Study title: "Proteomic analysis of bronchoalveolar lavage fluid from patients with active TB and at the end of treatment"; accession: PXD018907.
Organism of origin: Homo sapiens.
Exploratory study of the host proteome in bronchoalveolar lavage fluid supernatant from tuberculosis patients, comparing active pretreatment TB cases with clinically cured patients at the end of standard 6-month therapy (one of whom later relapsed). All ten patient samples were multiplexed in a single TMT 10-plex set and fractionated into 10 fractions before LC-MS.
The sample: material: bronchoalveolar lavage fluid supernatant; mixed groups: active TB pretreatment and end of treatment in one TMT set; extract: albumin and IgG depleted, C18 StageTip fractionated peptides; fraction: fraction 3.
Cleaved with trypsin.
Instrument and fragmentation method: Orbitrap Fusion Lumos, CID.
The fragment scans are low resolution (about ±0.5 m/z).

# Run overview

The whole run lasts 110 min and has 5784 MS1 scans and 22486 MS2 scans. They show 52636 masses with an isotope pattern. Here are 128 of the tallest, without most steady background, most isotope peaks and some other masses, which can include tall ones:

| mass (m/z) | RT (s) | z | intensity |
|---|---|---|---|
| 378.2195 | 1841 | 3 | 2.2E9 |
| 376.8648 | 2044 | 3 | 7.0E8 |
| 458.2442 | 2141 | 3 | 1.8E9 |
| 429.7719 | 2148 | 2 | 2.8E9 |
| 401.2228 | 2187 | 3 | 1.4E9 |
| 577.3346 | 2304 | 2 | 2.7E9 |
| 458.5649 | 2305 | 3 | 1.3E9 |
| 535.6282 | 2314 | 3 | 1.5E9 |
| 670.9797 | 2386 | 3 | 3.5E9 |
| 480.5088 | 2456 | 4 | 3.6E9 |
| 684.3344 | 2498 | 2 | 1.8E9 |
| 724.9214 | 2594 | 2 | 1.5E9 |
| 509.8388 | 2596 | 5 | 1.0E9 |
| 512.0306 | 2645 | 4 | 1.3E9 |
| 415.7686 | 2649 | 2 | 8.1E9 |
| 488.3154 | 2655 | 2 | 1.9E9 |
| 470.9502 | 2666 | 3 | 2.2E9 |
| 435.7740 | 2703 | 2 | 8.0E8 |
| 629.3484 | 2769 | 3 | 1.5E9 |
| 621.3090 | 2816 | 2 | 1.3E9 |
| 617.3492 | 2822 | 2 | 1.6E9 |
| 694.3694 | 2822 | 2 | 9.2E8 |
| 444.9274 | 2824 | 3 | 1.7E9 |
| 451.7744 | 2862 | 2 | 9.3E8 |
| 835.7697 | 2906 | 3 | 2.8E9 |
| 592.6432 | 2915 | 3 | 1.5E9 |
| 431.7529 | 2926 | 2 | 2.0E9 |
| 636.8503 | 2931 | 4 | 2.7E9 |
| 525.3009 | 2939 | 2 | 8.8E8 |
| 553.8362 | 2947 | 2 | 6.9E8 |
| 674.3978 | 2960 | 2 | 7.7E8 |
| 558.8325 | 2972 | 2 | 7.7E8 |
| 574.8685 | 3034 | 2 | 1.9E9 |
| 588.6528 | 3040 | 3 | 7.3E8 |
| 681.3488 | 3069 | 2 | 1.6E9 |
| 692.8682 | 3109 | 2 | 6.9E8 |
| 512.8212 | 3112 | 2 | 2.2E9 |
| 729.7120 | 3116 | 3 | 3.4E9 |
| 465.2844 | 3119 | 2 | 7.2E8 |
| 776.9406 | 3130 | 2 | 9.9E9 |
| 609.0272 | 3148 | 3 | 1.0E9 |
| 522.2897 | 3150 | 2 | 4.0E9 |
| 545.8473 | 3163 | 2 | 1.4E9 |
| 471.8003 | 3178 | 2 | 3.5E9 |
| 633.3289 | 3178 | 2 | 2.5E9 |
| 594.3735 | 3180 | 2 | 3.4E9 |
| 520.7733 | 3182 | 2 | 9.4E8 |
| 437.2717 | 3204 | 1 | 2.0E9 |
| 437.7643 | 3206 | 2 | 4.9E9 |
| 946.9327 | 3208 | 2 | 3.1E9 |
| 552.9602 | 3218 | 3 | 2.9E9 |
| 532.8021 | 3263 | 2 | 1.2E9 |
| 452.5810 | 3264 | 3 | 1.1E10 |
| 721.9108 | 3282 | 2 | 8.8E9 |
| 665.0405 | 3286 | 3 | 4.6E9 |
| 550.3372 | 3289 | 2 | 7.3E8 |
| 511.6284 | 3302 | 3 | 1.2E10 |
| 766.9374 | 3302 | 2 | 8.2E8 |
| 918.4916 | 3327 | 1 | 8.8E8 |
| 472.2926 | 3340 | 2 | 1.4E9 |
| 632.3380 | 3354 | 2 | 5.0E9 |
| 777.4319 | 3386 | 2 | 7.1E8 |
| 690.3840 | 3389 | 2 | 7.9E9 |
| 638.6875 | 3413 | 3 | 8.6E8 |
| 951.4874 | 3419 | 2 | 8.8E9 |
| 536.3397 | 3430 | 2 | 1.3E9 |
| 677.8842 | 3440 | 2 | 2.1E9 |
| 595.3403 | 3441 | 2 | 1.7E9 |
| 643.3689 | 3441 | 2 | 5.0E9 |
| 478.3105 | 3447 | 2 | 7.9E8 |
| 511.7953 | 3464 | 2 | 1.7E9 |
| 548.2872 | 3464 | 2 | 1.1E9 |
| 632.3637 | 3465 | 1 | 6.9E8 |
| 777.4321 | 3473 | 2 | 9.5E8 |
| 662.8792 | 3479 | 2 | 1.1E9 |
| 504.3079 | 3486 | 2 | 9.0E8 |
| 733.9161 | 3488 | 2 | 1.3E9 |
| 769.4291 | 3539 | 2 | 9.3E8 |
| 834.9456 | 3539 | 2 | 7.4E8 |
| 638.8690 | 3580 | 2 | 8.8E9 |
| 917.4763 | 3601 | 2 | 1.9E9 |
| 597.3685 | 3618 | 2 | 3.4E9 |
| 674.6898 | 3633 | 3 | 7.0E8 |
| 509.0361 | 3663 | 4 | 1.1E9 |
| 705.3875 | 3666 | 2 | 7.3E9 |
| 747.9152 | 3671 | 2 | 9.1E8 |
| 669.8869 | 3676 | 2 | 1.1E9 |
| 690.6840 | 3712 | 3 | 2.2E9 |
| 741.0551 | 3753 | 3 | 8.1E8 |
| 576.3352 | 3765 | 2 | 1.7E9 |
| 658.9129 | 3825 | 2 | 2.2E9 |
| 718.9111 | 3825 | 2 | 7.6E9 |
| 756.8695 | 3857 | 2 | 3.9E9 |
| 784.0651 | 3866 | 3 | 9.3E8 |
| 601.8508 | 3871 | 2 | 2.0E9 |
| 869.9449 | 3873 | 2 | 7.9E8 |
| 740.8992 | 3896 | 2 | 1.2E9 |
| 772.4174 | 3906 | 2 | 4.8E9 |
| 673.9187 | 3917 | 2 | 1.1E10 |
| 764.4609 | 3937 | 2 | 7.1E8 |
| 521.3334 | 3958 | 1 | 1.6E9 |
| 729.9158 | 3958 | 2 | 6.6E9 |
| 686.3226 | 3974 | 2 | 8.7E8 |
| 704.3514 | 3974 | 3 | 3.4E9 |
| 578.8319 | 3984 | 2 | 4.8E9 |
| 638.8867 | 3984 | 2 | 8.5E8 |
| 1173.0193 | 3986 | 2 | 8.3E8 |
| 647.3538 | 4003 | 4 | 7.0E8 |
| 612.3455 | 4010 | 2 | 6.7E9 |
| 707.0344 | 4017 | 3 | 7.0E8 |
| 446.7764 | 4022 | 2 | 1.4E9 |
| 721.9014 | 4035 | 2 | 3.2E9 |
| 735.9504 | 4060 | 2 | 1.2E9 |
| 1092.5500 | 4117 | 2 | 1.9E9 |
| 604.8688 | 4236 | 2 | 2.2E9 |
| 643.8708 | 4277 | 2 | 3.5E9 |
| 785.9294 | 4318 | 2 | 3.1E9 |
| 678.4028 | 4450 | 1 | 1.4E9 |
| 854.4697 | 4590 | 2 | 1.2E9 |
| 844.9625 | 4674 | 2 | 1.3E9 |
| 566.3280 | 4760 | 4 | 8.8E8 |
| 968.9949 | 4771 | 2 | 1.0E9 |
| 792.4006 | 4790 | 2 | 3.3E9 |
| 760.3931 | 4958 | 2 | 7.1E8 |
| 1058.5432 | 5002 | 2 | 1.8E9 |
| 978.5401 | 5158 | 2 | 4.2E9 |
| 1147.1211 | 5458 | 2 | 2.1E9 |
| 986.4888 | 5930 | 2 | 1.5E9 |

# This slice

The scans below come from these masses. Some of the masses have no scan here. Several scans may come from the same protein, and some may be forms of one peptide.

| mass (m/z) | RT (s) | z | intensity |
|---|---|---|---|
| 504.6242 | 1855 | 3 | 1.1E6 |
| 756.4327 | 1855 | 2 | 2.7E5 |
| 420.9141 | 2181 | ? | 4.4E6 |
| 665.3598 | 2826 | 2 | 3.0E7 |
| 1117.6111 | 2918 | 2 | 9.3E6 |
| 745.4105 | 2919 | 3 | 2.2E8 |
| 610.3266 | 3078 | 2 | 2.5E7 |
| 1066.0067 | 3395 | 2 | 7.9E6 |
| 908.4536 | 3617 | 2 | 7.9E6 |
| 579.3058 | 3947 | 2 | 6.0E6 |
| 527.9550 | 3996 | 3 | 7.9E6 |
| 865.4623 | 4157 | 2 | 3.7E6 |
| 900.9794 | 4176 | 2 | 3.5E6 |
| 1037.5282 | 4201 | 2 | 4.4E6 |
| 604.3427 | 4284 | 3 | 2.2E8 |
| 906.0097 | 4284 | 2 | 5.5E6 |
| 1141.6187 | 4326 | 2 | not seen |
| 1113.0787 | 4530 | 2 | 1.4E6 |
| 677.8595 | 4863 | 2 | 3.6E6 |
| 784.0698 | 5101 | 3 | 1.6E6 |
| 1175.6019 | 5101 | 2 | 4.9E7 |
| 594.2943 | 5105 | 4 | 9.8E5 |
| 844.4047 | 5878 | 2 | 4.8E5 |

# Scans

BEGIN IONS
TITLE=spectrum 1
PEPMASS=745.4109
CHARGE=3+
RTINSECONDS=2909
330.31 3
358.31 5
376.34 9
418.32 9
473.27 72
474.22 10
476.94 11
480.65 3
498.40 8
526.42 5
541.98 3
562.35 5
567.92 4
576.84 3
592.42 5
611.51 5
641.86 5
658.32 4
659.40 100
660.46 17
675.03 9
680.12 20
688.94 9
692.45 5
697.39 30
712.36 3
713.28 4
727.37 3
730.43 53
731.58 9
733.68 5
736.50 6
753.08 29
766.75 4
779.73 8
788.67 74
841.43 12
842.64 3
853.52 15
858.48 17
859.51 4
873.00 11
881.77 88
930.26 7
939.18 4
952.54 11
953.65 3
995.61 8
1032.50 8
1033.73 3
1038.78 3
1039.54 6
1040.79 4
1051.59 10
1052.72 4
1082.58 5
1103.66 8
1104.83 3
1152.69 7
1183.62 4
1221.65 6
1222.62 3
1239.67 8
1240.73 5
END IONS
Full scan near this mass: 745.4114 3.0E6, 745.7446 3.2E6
What it could be: {"[TMT6plex]-QDPPSVVVTSHQAPGEK[TMT6plex]": 0.99}
Source protein: Zinc-alpha-2-glycoprotein (AZGP1, P25311)
Annotation: 376.34 y1 | 562.35 y3 | 659.40 y4 | 730.43 y5 | 858.48 y6 | 995.61 y7 | 498.40 y7(2+) | 1082.58 y8 | 541.98 y8(2+) | 1183.62 y9 | 592.42 y9(2+) | 641.86 y10(2+) | 881.77 y15(2+) | 939.18 y16(2+) | 473.27 b2 | 853.52 b6 | 952.54 b7 | 476.94 b7(2+) | 1051.59 b8 | 526.42 b8(2+) | 1152.69 b9 | 576.84 b9(2+) | 1239.67 b10 | 688.94 b11(2+) | 753.08 b12(2+) | 788.67 b13(2+) | 712.36 y5-H2O | 841.43 y6-NH3 | 567.92 b9-H2O(2+) | 1221.65 b10-H2O | 680.12 b11-H2O(2+) | 474.22 b2 iso1 | 660.46 y4 iso1 | 731.58 y5 iso1 | 859.51 y6 iso1 | 953.65 b7 iso1 | 1052.72 b8 iso1 | 1240.73 b10 iso1

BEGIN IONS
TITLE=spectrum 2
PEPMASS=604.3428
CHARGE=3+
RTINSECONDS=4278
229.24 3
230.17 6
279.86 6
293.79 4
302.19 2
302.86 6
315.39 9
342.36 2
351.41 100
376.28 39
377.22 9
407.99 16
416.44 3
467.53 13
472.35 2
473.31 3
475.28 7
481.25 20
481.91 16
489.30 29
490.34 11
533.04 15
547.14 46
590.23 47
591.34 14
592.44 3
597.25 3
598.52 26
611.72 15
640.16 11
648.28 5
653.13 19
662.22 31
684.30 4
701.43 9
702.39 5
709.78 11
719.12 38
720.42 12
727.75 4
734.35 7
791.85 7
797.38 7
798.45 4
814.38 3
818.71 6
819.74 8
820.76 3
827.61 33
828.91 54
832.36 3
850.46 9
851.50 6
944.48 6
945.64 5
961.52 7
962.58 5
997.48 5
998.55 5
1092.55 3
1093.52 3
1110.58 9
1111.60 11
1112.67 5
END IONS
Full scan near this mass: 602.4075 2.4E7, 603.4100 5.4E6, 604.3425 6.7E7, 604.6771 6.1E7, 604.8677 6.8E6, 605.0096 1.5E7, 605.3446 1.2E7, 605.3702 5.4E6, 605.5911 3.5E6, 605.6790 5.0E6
What it could be: {"[TMT6plex]-AREDIFMETLK[TMT6plex]": 0.99}
Source protein: Zinc-alpha-2-glycoprotein (AZGP1, P25311)
Annotation: 376.28 y1 | 489.30 y2 | 590.23 y3 | 850.46 y5 | 997.48 y6 | 1110.58 y7 | 229.24 b2(2+) | 293.79 b3(2+) | 351.41 b4(2+) | 814.38 b5 | 407.99 b5(2+) | 961.52 b6 | 481.25 b6(2+) | 1092.55 b7 | 547.14 b7(2+) | 611.72 b8(2+) | 662.22 b9(2+) | 684.30 b4-NH3 | 653.13 b9-H2O(2+) or b9-NH3(2+) | 701.43 b4 or y4-H2O | 709.78 b10-NH3(2+) or b10-H2O(2+) | 598.52 prec-H2O(3+) | 377.22 y1 iso1 | 490.34 y2 iso1 | 591.34 y3 iso1 | 851.50 y5 iso1 | 962.58 b6 iso1

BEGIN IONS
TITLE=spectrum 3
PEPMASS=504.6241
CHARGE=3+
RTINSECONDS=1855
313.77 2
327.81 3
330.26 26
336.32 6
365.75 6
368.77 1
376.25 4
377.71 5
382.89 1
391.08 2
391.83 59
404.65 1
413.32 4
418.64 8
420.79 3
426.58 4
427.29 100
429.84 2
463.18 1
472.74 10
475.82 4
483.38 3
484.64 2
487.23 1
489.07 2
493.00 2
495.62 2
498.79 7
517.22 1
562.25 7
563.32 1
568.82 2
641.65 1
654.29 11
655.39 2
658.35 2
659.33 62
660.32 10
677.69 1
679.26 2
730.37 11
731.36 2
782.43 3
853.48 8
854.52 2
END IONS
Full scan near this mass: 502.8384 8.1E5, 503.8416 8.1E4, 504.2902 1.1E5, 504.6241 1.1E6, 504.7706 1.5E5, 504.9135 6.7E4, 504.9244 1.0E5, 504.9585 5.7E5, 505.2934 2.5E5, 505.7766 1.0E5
Against scan 1, this peptide measures about 722.36 Da lighter. Recurring here: that scan's y1, y3, y4 and y5. Moved by the same mass, divided by the ion's charge: that scan's b11(2+) to 327.81 (b4(2+) here), b12(2+) to 391.83 (b5(2+) here), b13(2+) to 427.29 (b6(2+) here).
What it could be: {"[TMT6plex]-VTSHQAPGEK[TMT6plex]": 0.99}
Source protein: Zinc-alpha-2-glycoprotein (AZGP1, P25311)
Annotation: 376.25 y1 | 562.25 y3 | 659.33 y4 | 330.26 y4(2+) | 730.37 y5 | 365.75 y5(2+) | 429.84 y6(2+) | 654.29 b4 | 327.81 b4(2+) | 782.43 b5 | 391.83 b5(2+) | 853.48 b6 | 427.29 b6(2+) | 475.82 b7(2+) | 563.32 y3 iso1 | 655.39 b4 iso1 | 660.32 y4 iso1 | 731.36 y5 iso1 | 854.52 b6 iso1

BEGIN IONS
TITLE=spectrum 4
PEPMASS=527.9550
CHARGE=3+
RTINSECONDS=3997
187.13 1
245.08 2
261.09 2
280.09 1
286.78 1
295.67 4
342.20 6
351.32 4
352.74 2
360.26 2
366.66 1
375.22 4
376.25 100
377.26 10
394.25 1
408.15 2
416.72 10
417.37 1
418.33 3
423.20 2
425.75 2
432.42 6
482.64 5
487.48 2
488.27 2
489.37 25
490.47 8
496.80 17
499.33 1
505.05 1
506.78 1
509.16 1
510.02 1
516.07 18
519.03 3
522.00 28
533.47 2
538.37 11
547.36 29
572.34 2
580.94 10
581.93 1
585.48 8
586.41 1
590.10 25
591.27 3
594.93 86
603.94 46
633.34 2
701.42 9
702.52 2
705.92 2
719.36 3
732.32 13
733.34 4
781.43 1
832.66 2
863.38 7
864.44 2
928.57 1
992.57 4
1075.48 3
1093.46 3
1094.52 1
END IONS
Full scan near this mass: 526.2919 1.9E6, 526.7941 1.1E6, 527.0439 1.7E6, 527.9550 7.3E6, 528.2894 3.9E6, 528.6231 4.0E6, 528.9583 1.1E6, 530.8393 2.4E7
Relative to scan 2, the neutral mass is about 229.16 Da lighter. The peaks in common include that scan's y1 and y2. Moved by the same mass, divided by the ion's charge: scan 2's b6 to 732.32, b7 to 863.38, b7(2+) to 432.42, b8(2+) to 496.80, b9(2+) to 547.36.
What it could be: {"AREDIFMETLK[TMT6plex]": 0.99}
Source protein: Zinc-alpha-2-glycoprotein (AZGP1, P25311)
Annotation: 376.25 y1 | 489.37 y2 | 295.67 y3(2+) | 719.36 y4 | 425.75 y5(2+) | 732.32 b6 | 863.38 b7 | 432.42 b7(2+) | 992.57 b8 | 496.80 b8(2+) | 1093.46 b9 | 547.36 b9(2+) | 603.94 b10(2+) | 572.34 y3-H2O | 701.42 y4-H2O | 416.72 y5-H2O(2+) | 1075.48 b9-H2O | 538.37 b9-H2O(2+) | 594.93 b10-H2O(2+) | 522.00 prec-H2O(3+) | 377.26 y1 iso1 | 490.47 y2 iso1 | 702.52 y4-H2O iso1 | 733.34 b6 iso1 | 864.44 b7 iso1 | 1094.52 b9 iso1

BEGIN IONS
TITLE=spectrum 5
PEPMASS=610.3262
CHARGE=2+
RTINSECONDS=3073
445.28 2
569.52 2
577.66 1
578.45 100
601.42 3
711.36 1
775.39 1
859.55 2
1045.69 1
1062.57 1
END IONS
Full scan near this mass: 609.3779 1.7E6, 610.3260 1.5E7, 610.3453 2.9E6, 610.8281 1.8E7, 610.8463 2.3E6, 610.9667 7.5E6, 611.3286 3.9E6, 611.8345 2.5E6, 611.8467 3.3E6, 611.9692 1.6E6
What it could be: {"[TMT6plex]-SQPM[Oxidation]GLWR": 0.90}
Source protein: Zinc-alpha-2-glycoprotein (AZGP1, P25311)
Annotation: 445.28 b2 | 859.55 b6 | 601.42 prec-H2O(2+)

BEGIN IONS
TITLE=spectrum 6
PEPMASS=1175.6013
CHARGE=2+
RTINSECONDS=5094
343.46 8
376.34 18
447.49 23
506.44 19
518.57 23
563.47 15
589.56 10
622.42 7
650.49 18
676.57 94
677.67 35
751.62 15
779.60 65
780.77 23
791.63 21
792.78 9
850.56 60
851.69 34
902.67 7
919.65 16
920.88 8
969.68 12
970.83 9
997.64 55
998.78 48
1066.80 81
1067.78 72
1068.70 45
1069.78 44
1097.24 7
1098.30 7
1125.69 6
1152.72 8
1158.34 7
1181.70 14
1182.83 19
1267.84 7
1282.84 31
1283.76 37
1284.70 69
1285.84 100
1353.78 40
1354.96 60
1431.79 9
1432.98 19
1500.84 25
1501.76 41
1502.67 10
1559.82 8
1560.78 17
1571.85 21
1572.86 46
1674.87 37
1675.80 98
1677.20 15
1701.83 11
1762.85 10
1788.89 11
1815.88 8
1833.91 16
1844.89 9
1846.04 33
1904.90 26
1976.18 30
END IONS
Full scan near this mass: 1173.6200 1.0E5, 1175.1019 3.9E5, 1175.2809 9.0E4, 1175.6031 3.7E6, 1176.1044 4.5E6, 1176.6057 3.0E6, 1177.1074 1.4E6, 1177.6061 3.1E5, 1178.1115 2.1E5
What it could be: {"[TMT6plex]-LYGSEAFATDFQDSAAAK[TMT6plex]": 0.99}
Source protein: Alpha-1-antichymotrypsin (SERPINA3, P01011)
Annotation: 376.34 y1 | 447.49 y2 | 518.57 y3 | 589.56 y4 | 676.57 y5 | 791.63 y6 | 919.65 y7 | 1066.80 y8 | 1181.70 y9 | 1282.84 y10 | 1353.78 y11 | 1500.84 y12 | 1571.85 y13 | 1844.89 y16 | 343.46 b1 | 506.44 b2 | 563.47 b3 | 650.49 b4 | 779.60 b5 | 850.56 b6 | 997.64 b7 | 1284.70 b10 | 1431.79 b11 | 1559.82 b12 | 1674.87 b13 | 902.67 y7-NH3 | 1152.72 b9-NH3 | 1267.84 b10-NH3 | 1815.88 b15-NH3 | 622.42 a4 | 969.68 a7 | 677.67 y5 iso1 | 780.77 b5 iso1 | 792.78 y6 iso1 | 851.69 b6 iso1

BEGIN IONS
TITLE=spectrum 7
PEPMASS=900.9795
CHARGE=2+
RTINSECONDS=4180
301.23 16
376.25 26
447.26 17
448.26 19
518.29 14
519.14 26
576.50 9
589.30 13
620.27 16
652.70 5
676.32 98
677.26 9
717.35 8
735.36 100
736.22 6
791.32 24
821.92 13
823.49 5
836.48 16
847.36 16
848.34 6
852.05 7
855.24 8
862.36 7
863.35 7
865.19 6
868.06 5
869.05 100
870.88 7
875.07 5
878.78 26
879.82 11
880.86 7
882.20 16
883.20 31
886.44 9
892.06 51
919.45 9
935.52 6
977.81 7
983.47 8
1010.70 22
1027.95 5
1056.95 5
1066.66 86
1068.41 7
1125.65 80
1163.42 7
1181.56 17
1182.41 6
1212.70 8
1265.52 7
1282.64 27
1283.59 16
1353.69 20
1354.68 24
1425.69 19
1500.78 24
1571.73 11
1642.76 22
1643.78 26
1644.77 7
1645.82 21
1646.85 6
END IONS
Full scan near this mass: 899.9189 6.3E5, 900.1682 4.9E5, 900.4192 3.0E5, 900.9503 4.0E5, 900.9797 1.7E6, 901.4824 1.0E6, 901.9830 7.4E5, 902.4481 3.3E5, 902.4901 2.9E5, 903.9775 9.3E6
Relative to scan 6, the neutral mass is about 549.24 Da lighter. Recurring here: that scan's y5, y6, y7, y8, y9, y10, y11 and y12. Moved by the same mass: that scan's b6 to 301.23 (b1 here), b7 to 448.26 (b2 here), b10 to 735.36 (b5 here), b13 to 1125.65 (b8 here).
What it could be: {"[TMT6plex]-AFATDFQDSAAAK[TMT6plex]": 0.99}
Source protein: Alpha-1-antichymotrypsin (SERPINA3, P01011)
Annotation: 376.25 y1 | 447.26 y2 | 518.29 y3 | 589.30 y4 | 676.32 y5 | 791.32 y6 | 919.45 y7 | 1066.66 y8 | 1181.56 y9 | 1282.64 y10 | 1353.69 y11 | 1500.78 y12 | 301.23 b1 | 448.26 b2 | 620.27 b4 | 735.36 b5 | 1125.65 b8 | 1212.70 b9 | 1354.68 b11 | 1425.69 b12 | 717.35 b5-H2O | 892.06 prec-H2O(2+) | 677.26 y5 iso1 | 736.22 b5 iso1 | 1182.41 y9 iso1

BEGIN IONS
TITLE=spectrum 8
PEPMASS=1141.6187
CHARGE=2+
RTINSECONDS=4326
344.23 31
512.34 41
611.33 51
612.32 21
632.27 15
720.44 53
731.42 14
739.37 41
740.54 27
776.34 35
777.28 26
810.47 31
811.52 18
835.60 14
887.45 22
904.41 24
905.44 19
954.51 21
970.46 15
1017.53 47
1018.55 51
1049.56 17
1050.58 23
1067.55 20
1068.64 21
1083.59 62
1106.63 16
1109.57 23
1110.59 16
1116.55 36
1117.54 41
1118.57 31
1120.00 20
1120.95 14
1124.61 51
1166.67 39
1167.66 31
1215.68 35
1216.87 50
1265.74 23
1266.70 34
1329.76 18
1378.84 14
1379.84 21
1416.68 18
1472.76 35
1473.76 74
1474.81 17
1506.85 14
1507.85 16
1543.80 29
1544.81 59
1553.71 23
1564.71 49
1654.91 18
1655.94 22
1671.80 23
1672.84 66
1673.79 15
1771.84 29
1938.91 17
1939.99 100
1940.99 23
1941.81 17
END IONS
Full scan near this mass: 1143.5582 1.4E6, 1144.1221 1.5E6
What it could be: {"[TMT6plex]-NPAVQAGSIVVLQGGEETQR": 0.99}
Source protein: Xaa-Pro dipeptidase (PEPD, P12955)
Annotation: 776.34 y7 | 904.41 y8 | 1017.53 y9 | 1116.55 y10 | 1215.68 y11 | 1472.76 y14 | 1543.80 y15 | 1671.80 y16 | 1938.91 y19 | 970.46 y19(2+) | 344.23 b1 | 512.34 b3 | 611.33 b4 | 739.37 b5 | 810.47 b6 | 954.51 b8 | 1067.55 b9 | 1166.67 b10 | 1265.74 b11 | 1378.84 b12 | 1506.85 b13 | 887.45 y8-NH3 | 1654.91 y16-NH3 | 1049.56 b9-H2O | 1050.58 b9-NH3 | 612.32 b4 iso1 | 811.52 b6 iso1 | 1167.66 b10 iso1 | 1507.85 b13 iso1 | 1655.94 y16-NH3 iso1

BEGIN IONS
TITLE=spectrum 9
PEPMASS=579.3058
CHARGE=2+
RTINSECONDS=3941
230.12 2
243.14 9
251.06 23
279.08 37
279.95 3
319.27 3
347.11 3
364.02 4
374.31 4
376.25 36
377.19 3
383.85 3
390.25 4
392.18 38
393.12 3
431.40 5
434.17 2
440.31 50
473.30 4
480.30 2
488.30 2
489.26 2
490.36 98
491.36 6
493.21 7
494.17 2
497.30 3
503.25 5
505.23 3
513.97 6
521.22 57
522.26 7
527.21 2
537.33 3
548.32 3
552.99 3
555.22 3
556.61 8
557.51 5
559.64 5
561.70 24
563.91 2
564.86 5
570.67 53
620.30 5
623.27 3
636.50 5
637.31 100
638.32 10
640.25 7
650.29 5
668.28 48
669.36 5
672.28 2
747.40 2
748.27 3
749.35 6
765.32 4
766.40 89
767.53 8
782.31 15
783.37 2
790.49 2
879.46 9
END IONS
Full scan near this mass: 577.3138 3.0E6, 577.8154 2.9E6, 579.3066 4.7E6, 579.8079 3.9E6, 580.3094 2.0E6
What it could be: {"DYIEFNK[TMT6plex]": 0.99}
Source protein: Zinc-alpha-2-glycoprotein (AZGP1, P25311)
Annotation: 376.25 y1 | 490.36 y2 | 637.31 y3 | 766.40 y4 | 879.46 y5 | 440.31 y5(2+) | 279.08 b2 | 392.18 b3 | 521.22 b4 | 668.28 b5 | 782.31 b6 | 473.30 y2-NH3 | 620.30 y3-NH3 | 749.35 y4-NH3 | 503.25 b4-H2O | 650.29 b5-H2O | 765.32 b6-NH3 | 251.06 a2 | 493.21 a4 | 640.25 a5 | 570.67 prec-H2O(2+) | 377.19 y1 iso1 | 393.12 b3 iso1 | 491.36 y2 iso1 | 522.26 b4 iso1 | 638.32 y3 iso1 | 669.36 b5 iso1 | 767.53 y4 iso1 | 783.37 b6 iso1

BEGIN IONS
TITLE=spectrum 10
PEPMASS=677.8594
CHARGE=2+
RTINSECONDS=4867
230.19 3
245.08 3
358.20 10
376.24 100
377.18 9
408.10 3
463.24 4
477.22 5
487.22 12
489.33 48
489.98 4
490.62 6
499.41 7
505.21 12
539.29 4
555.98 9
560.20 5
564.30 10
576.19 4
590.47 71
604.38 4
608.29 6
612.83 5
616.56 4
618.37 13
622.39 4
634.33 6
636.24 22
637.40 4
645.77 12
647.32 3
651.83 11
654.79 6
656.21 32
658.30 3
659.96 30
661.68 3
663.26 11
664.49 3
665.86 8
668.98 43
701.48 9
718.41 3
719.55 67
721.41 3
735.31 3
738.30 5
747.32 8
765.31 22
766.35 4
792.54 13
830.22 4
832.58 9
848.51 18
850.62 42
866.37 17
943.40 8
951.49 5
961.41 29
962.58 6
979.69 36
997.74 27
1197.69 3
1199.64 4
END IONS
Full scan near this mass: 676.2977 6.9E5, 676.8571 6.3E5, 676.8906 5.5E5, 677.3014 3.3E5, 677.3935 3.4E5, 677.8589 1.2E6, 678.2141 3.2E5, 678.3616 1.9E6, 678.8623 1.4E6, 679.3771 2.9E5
Compared with scan 4, this peptide measures about 227.14 Da lighter. The peaks in common include scan 4's y1, y2 and y4. Moved by the same mass: scan 4's b6 to 505.21 (b4 here), b7 to 636.24 (b5 here), b8 to 765.31 (b6 here), b9 to 866.37 (b7 here).
What it could be: {"EDIFMETLK[TMT6plex]": 0.99}
Source protein: Zinc-alpha-2-glycoprotein (AZGP1, P25311)
Annotation: 376.24 y1 | 489.33 y2 | 590.47 y3 | 719.55 y4 | 850.62 y5 | 997.74 y6 | 499.41 y6(2+) | 555.98 y7(2+) | 245.08 b2 | 358.20 b3 | 505.21 b4 | 636.24 b5 | 765.31 b6 | 866.37 b7 | 979.69 b8 | 701.48 y4-H2O | 832.58 y5-H2O | 487.22 b4-H2O | 618.37 b5-H2O | 747.32 b6-H2O | 848.51 b7-H2O | 961.41 b8-H2O | 477.22 a4 | 608.29 a5 | 951.49 a8 | 668.98 prec-H2O(2+) | 377.18 y1 iso1 | 637.40 b5 iso1 | 766.35 b6 iso1 | 962.58 b8-H2O iso1

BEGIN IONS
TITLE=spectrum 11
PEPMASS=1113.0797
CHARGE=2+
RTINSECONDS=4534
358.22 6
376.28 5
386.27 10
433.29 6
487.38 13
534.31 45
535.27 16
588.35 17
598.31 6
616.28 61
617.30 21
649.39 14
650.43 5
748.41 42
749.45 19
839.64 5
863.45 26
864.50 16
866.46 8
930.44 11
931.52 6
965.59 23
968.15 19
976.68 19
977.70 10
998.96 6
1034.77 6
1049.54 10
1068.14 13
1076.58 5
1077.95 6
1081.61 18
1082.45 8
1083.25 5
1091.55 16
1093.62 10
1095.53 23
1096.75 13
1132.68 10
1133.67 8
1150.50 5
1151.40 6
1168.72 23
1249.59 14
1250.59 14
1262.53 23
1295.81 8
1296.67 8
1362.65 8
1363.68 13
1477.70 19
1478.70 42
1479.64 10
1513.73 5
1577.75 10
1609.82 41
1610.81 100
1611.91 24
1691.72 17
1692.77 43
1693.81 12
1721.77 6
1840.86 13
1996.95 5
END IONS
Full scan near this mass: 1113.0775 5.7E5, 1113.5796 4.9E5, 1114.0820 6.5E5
What it could be: {"[TMT6plex]-GVTEPGC[Carbamidomethyl]YGVIDVDTGK[TMT6plex]": 0.99}
Source protein: Xaa-Pro dipeptidase (PEPD, P12955)
Annotation: 376.28 y1 | 433.29 y2 | 534.31 y3 | 649.39 y4 | 748.41 y5 | 863.45 y6 | 976.68 y7 | 1132.68 y9 | 1295.81 y10 | 1609.82 y13 | 386.27 b2 | 487.38 b3 | 616.28 b4 | 930.44 b7 | 1093.62 b8 | 1150.50 b9 | 1249.59 b10 | 1362.65 b11 | 1477.70 b12 | 1691.72 b14 | 1721.77 y14-NH3 | 598.31 b4-H2O | 1076.58 b8-NH3 | 588.35 a4 | 535.27 y3 iso1 | 617.30 b4 iso1 | 650.43 y4 iso1 | 749.45 y5 iso1 | 864.50 y6 iso1 | 931.52 b7 iso1 | 977.70 y7 iso1 | 1133.67 y9 iso1 | 1296.67 y10 iso1

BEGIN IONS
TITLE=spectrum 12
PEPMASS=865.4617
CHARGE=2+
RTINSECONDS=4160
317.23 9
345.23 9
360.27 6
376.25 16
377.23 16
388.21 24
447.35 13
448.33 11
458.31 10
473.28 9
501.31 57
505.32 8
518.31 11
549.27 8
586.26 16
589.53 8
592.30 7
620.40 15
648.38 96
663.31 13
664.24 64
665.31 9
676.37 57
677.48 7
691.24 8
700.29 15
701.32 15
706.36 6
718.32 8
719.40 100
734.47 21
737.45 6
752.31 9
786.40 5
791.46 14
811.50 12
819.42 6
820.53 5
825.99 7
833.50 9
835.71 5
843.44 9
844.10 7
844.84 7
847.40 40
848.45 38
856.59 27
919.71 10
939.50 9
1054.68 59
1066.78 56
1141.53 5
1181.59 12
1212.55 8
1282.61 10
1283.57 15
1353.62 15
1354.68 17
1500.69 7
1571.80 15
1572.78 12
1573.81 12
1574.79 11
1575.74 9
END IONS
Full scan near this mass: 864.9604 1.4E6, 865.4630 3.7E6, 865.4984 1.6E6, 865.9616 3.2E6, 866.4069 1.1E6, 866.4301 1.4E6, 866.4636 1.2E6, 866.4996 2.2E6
Relative to scan 7, this peptide measures about 71.04 Da lighter. Recurring here: scan 7's y3, y4, y5, y6, y8, y9, y10 and y11. Shifted by that mass: that scan's b2 to 377.23 (b1 here), b4 to 549.27 (b3 here), b5 to 664.24 (b4 here), b8 to 1054.68 (b7 here), b9 to 1141.53 (b8 here).
What it could be: {"[TMT6plex]-FATDFQDSAAAK[TMT6plex]": 0.99}
Source protein: Alpha-1-antichymotrypsin (SERPINA3, P01011)
Annotation: 376.25 y1 | 447.35 y2 | 518.31 y3 | 589.53 y4 | 676.37 y5 | 791.46 y6 | 1066.78 y8 | 1181.59 y9 | 1282.61 y10 | 1353.62 y11 | 377.23 b1 | 549.27 b3 | 664.24 b4 | 811.50 b5 | 939.50 b6 | 1054.68 b7 | 1141.53 b8 | 1212.55 b9 | 1283.57 b10 | 1354.68 b11 | 501.31 y3-NH3 | 856.59 prec-H2O(2+) | 665.31 b4 iso1

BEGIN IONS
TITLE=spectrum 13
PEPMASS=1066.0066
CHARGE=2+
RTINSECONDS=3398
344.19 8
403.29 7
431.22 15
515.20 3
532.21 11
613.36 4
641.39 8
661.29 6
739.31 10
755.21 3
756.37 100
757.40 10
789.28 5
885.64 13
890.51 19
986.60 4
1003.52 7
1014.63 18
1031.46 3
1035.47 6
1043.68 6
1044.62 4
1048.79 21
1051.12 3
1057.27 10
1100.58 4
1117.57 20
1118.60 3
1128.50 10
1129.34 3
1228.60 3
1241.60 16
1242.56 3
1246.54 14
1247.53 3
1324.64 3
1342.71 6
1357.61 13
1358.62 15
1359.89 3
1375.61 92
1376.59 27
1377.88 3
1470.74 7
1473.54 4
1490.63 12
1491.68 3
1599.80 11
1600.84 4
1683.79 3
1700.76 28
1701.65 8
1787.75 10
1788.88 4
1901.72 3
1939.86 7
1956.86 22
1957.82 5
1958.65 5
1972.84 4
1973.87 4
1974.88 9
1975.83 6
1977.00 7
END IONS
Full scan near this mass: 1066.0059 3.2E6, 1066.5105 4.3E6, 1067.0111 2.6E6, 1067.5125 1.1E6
What it could be: {"[TMT6plex]-NSPLDEENLTQENQDR": 0.99}
Source protein: Alpha-1-antichymotrypsin (SERPINA3, P01011)
Annotation: 532.21 y4 | 661.29 y5 | 789.28 y6 | 890.51 y7 | 1003.52 y8 | 1117.57 y9 | 1246.54 y10 | 1375.61 y11 | 1490.63 y12 | 1700.76 y14 | 1787.75 y15 | 344.19 b1 | 431.22 b2 | 641.39 b4 | 756.37 b5 | 1014.63 b7 | 1128.50 b8 | 1241.60 b9 | 1342.71 b10 | 1470.74 b11 | 1599.80 b12 | 1956.86 b15 | 515.20 y4-NH3 | 1228.60 y10-H2O | 1357.61 y11-H2O | 1358.62 y11-NH3 | 1473.54 y12-NH3 | 1683.79 y14-NH3 | 739.31 b5-NH3 | 1324.64 b10-H2O | 1939.86 b15-NH3 | 403.29 a2 | 613.36 a4 | 885.64 y15-H2O(2+) or b6 | 1057.27 prec-H2O(2+) | 757.40 b5 iso1 | 1118.60 y9 iso1 | 1129.34 b8 iso1 | 1242.56 b9 iso1 | 1247.53 y10 iso1 | 1376.59 y11 iso1 | 1491.68 y12 iso1 | 1600.84 b12 iso1 | 1701.65 y14 iso1 | 1788.88 y15 iso1 | 1957.82 b15 iso1

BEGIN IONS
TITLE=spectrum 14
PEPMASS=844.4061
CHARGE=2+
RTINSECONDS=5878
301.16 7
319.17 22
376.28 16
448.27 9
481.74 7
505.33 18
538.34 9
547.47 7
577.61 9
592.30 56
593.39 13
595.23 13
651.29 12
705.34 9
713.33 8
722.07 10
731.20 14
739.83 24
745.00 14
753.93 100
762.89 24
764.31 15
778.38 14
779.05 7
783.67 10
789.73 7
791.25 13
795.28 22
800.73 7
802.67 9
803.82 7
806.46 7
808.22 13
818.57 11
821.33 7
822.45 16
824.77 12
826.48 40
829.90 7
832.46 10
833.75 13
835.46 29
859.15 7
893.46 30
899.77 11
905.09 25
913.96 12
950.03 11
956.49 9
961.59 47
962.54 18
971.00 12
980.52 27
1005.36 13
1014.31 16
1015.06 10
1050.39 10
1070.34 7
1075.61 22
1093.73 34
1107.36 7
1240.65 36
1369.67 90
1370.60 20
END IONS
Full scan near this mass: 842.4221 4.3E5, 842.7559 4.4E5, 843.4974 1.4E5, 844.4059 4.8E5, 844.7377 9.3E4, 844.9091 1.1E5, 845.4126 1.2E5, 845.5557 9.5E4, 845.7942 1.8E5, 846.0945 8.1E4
What it could be: {"[TMT6plex]-EYELESLFEHY": 0.99}
Source protein: Xaa-Pro dipeptidase (PEPD, P12955)
Annotation: 319.17 y2 | 448.27 y3 | 595.23 y4 | 795.28 y6 | 651.29 b3 | 764.31 b4 | 893.46 b5 | 980.52 b6 | 1093.73 b7 | 1240.65 b8 | 1369.67 b9 | 753.93 b10(2+) | 301.16 y2-H2O | 1075.61 b7-H2O | 835.46 prec-H2O(2+) | 1370.60 b9 iso1

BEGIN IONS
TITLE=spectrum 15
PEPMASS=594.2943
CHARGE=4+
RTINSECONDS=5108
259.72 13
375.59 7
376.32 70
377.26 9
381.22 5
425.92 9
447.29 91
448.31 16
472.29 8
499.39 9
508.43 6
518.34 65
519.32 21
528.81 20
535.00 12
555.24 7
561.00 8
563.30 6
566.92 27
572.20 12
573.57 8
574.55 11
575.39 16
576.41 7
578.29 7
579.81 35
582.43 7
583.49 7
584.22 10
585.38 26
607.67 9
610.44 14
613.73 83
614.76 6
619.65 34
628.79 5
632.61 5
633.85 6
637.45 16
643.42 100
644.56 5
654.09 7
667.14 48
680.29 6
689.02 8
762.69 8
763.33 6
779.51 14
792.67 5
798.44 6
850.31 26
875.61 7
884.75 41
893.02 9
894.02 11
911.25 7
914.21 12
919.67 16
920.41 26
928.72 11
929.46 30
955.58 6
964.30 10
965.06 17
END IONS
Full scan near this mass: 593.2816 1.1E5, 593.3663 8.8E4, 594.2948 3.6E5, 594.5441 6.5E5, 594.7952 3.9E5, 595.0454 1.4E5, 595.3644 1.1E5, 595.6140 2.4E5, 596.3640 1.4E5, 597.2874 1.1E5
Against scan 6, the neutral mass is about 23.96 Da heavier. The peaks in common include that scan's b3, b5, y1, y2, y3 and y7.
What it could be: {"[TMT6plex]-LYGSEAFATDFQDSAAAK[TMT6plex] plus an aluminium ion in place of three protons (+23.958 Da), site not determined": 0.90}
Source protein: Alpha-1-antichymotrypsin (SERPINA3, P01011)
Annotation: 376.32 y1 | 447.29 y2 | 518.34 y3 | 259.72 y3(2+) | 919.67 y7 | 654.09 y10(2+) | 798.44 y13(2+) | 563.30 b3 | 779.51 b5 | 585.38 b9(2+) | 964.30 b16(2+) | 884.75 b14-H2O(2+) | 955.58 b16-H2O(2+) | 850.31 b6 or b13(2+) | 377.26 y1 iso1 | 448.31 y2 iso1 | 519.32 y3 iso1

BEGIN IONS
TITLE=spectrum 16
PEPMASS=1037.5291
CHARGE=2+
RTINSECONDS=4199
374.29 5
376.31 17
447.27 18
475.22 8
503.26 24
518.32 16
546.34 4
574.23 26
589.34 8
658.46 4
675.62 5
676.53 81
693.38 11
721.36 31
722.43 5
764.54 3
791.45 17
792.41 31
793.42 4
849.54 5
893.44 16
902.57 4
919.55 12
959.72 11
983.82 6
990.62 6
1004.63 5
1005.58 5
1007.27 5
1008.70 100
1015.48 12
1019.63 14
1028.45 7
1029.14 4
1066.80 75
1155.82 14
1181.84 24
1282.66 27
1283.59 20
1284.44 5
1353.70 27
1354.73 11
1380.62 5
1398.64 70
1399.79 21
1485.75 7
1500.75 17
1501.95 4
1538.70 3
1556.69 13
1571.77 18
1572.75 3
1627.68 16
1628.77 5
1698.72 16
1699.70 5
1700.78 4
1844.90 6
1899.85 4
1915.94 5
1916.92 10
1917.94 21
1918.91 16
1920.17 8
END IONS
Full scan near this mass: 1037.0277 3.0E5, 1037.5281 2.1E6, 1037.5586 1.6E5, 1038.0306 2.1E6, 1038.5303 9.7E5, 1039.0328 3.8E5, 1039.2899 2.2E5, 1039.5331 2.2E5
Relative to scan 7, this peptide measures about 273.10 Da heavier. Recurring here: that scan's y4, y5, y6, y7, y8, y10, y11 and y12. Shifted by that mass: scan 7's b1 to 574.23 (b4 here), b2 to 721.36 (b5 here), b4 to 893.44 (b7 here), b8 to 1398.64 (b11 here), b9 to 1485.75 (b12 here).
What it could be: {"[TMT6plex]-GSEAFATDFQDSAAAK[TMT6plex]": 0.99}
Source protein: Alpha-1-antichymotrypsin (SERPINA3, P01011)
Annotation: 376.31 y1 | 447.27 y2 | 518.32 y3 | 589.34 y4 | 676.53 y5 | 791.45 y6 | 919.55 y7 | 1066.80 y8 | 1282.66 y10 | 1353.70 y11 | 1500.75 y12 | 1571.77 y13 | 374.29 b2 | 503.26 b3 | 574.23 b4 | 721.36 b5 | 792.41 b6 | 893.44 b7 | 1398.64 b11 | 1485.75 b12 | 1556.69 b13 | 1627.68 b14 | 1698.72 b15 | 658.46 y5-H2O | 902.57 y7-NH3 | 990.62 b8-H2O | 1380.62 b11-H2O | 1538.70 b13-H2O | 475.22 a3 | 546.34 a4 | 693.38 a5 | 764.54 a6 | 1028.45 prec-H2O(2+) | 722.43 b5 iso1 | 793.42 b6 iso1 | 1354.73 y11 iso1 | 1399.79 b11 iso1 | 1501.95 y12 iso1 | 1572.75 y13 iso1 | 1628.77 b14 iso1 | 1699.70 b15 iso1

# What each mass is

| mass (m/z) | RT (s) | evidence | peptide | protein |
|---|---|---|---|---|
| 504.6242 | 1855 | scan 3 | [TMT6plex]-VTSHQAPGEK[TMT6plex] | AZGP1 |
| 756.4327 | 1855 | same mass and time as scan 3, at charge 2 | [TMT6plex]-VTSHQAPGEK[TMT6plex] | AZGP1 |
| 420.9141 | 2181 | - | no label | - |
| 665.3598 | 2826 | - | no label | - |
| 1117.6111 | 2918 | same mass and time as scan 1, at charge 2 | [TMT6plex]-QDPPSVVVTSHQAPGEK[TMT6plex] | AZGP1 |
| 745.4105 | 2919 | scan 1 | [TMT6plex]-QDPPSVVVTSHQAPGEK[TMT6plex] | AZGP1 |
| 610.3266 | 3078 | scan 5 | [TMT6plex]-SQPM[Oxidation]GLWR | AZGP1 |
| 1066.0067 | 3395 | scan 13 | [TMT6plex]-NSPLDEENLTQENQDR | SERPINA3 |
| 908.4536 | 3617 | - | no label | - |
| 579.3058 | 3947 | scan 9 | DYIEFNK[TMT6plex] | AZGP1 |
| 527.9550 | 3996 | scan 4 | AREDIFMETLK[TMT6plex] | AZGP1 |
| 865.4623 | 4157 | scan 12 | [TMT6plex]-FATDFQDSAAAK[TMT6plex] | SERPINA3 |
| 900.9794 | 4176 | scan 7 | [TMT6plex]-AFATDFQDSAAAK[TMT6plex] | SERPINA3 |
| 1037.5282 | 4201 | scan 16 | [TMT6plex]-GSEAFATDFQDSAAAK[TMT6plex] | SERPINA3 |
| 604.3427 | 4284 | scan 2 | [TMT6plex]-AREDIFMETLK[TMT6plex] | AZGP1 |
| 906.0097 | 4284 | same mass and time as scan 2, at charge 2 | [TMT6plex]-AREDIFMETLK[TMT6plex] | AZGP1 |
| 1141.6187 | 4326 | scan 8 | [TMT6plex]-NPAVQAGSIVVLQGGEETQR | PEPD |
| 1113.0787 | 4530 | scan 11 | [TMT6plex]-GVTEPGC[Carbamidomethyl]YGVIDVDTGK[TMT6plex] | PEPD |
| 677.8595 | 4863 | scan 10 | EDIFMETLK[TMT6plex] | AZGP1 |
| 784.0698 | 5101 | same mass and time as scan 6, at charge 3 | [TMT6plex]-LYGSEAFATDFQDSAAAK[TMT6plex] | SERPINA3 |
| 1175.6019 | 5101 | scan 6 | [TMT6plex]-LYGSEAFATDFQDSAAAK[TMT6plex] | SERPINA3 |
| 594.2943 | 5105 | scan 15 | [TMT6plex]-LYGSEAFATDFQDSAAAK[TMT6plex] and an aluminium ion in place of three protons (+23.958 Da), position not fixed by the fragments | SERPINA3 |
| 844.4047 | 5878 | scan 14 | [TMT6plex]-EYELESLFEHY | PEPD |

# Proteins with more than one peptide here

- Scans 1, 2, 3, 4, 5, 9 and 10: 6 peptides of Zinc-alpha-2-glycoprotein (AZGP1, P25311). These scans cover residues 68-75, 92-102, 143-149 and 204-220 of its 298 residues.
- Scans 6, 7, 12, 13, 15 and 16: 5 peptides of Alpha-1-antichymotrypsin (SERPINA3, P01011). These scans cover residues 26-41 and 160-177 of its 423 residues.
- Scans 8, 11 and 14: 3 peptides of Xaa-Pro dipeptidase (PEPD, P12955). These scans cover residues 37-56, 76-92 and 219-229 of its 493 residues.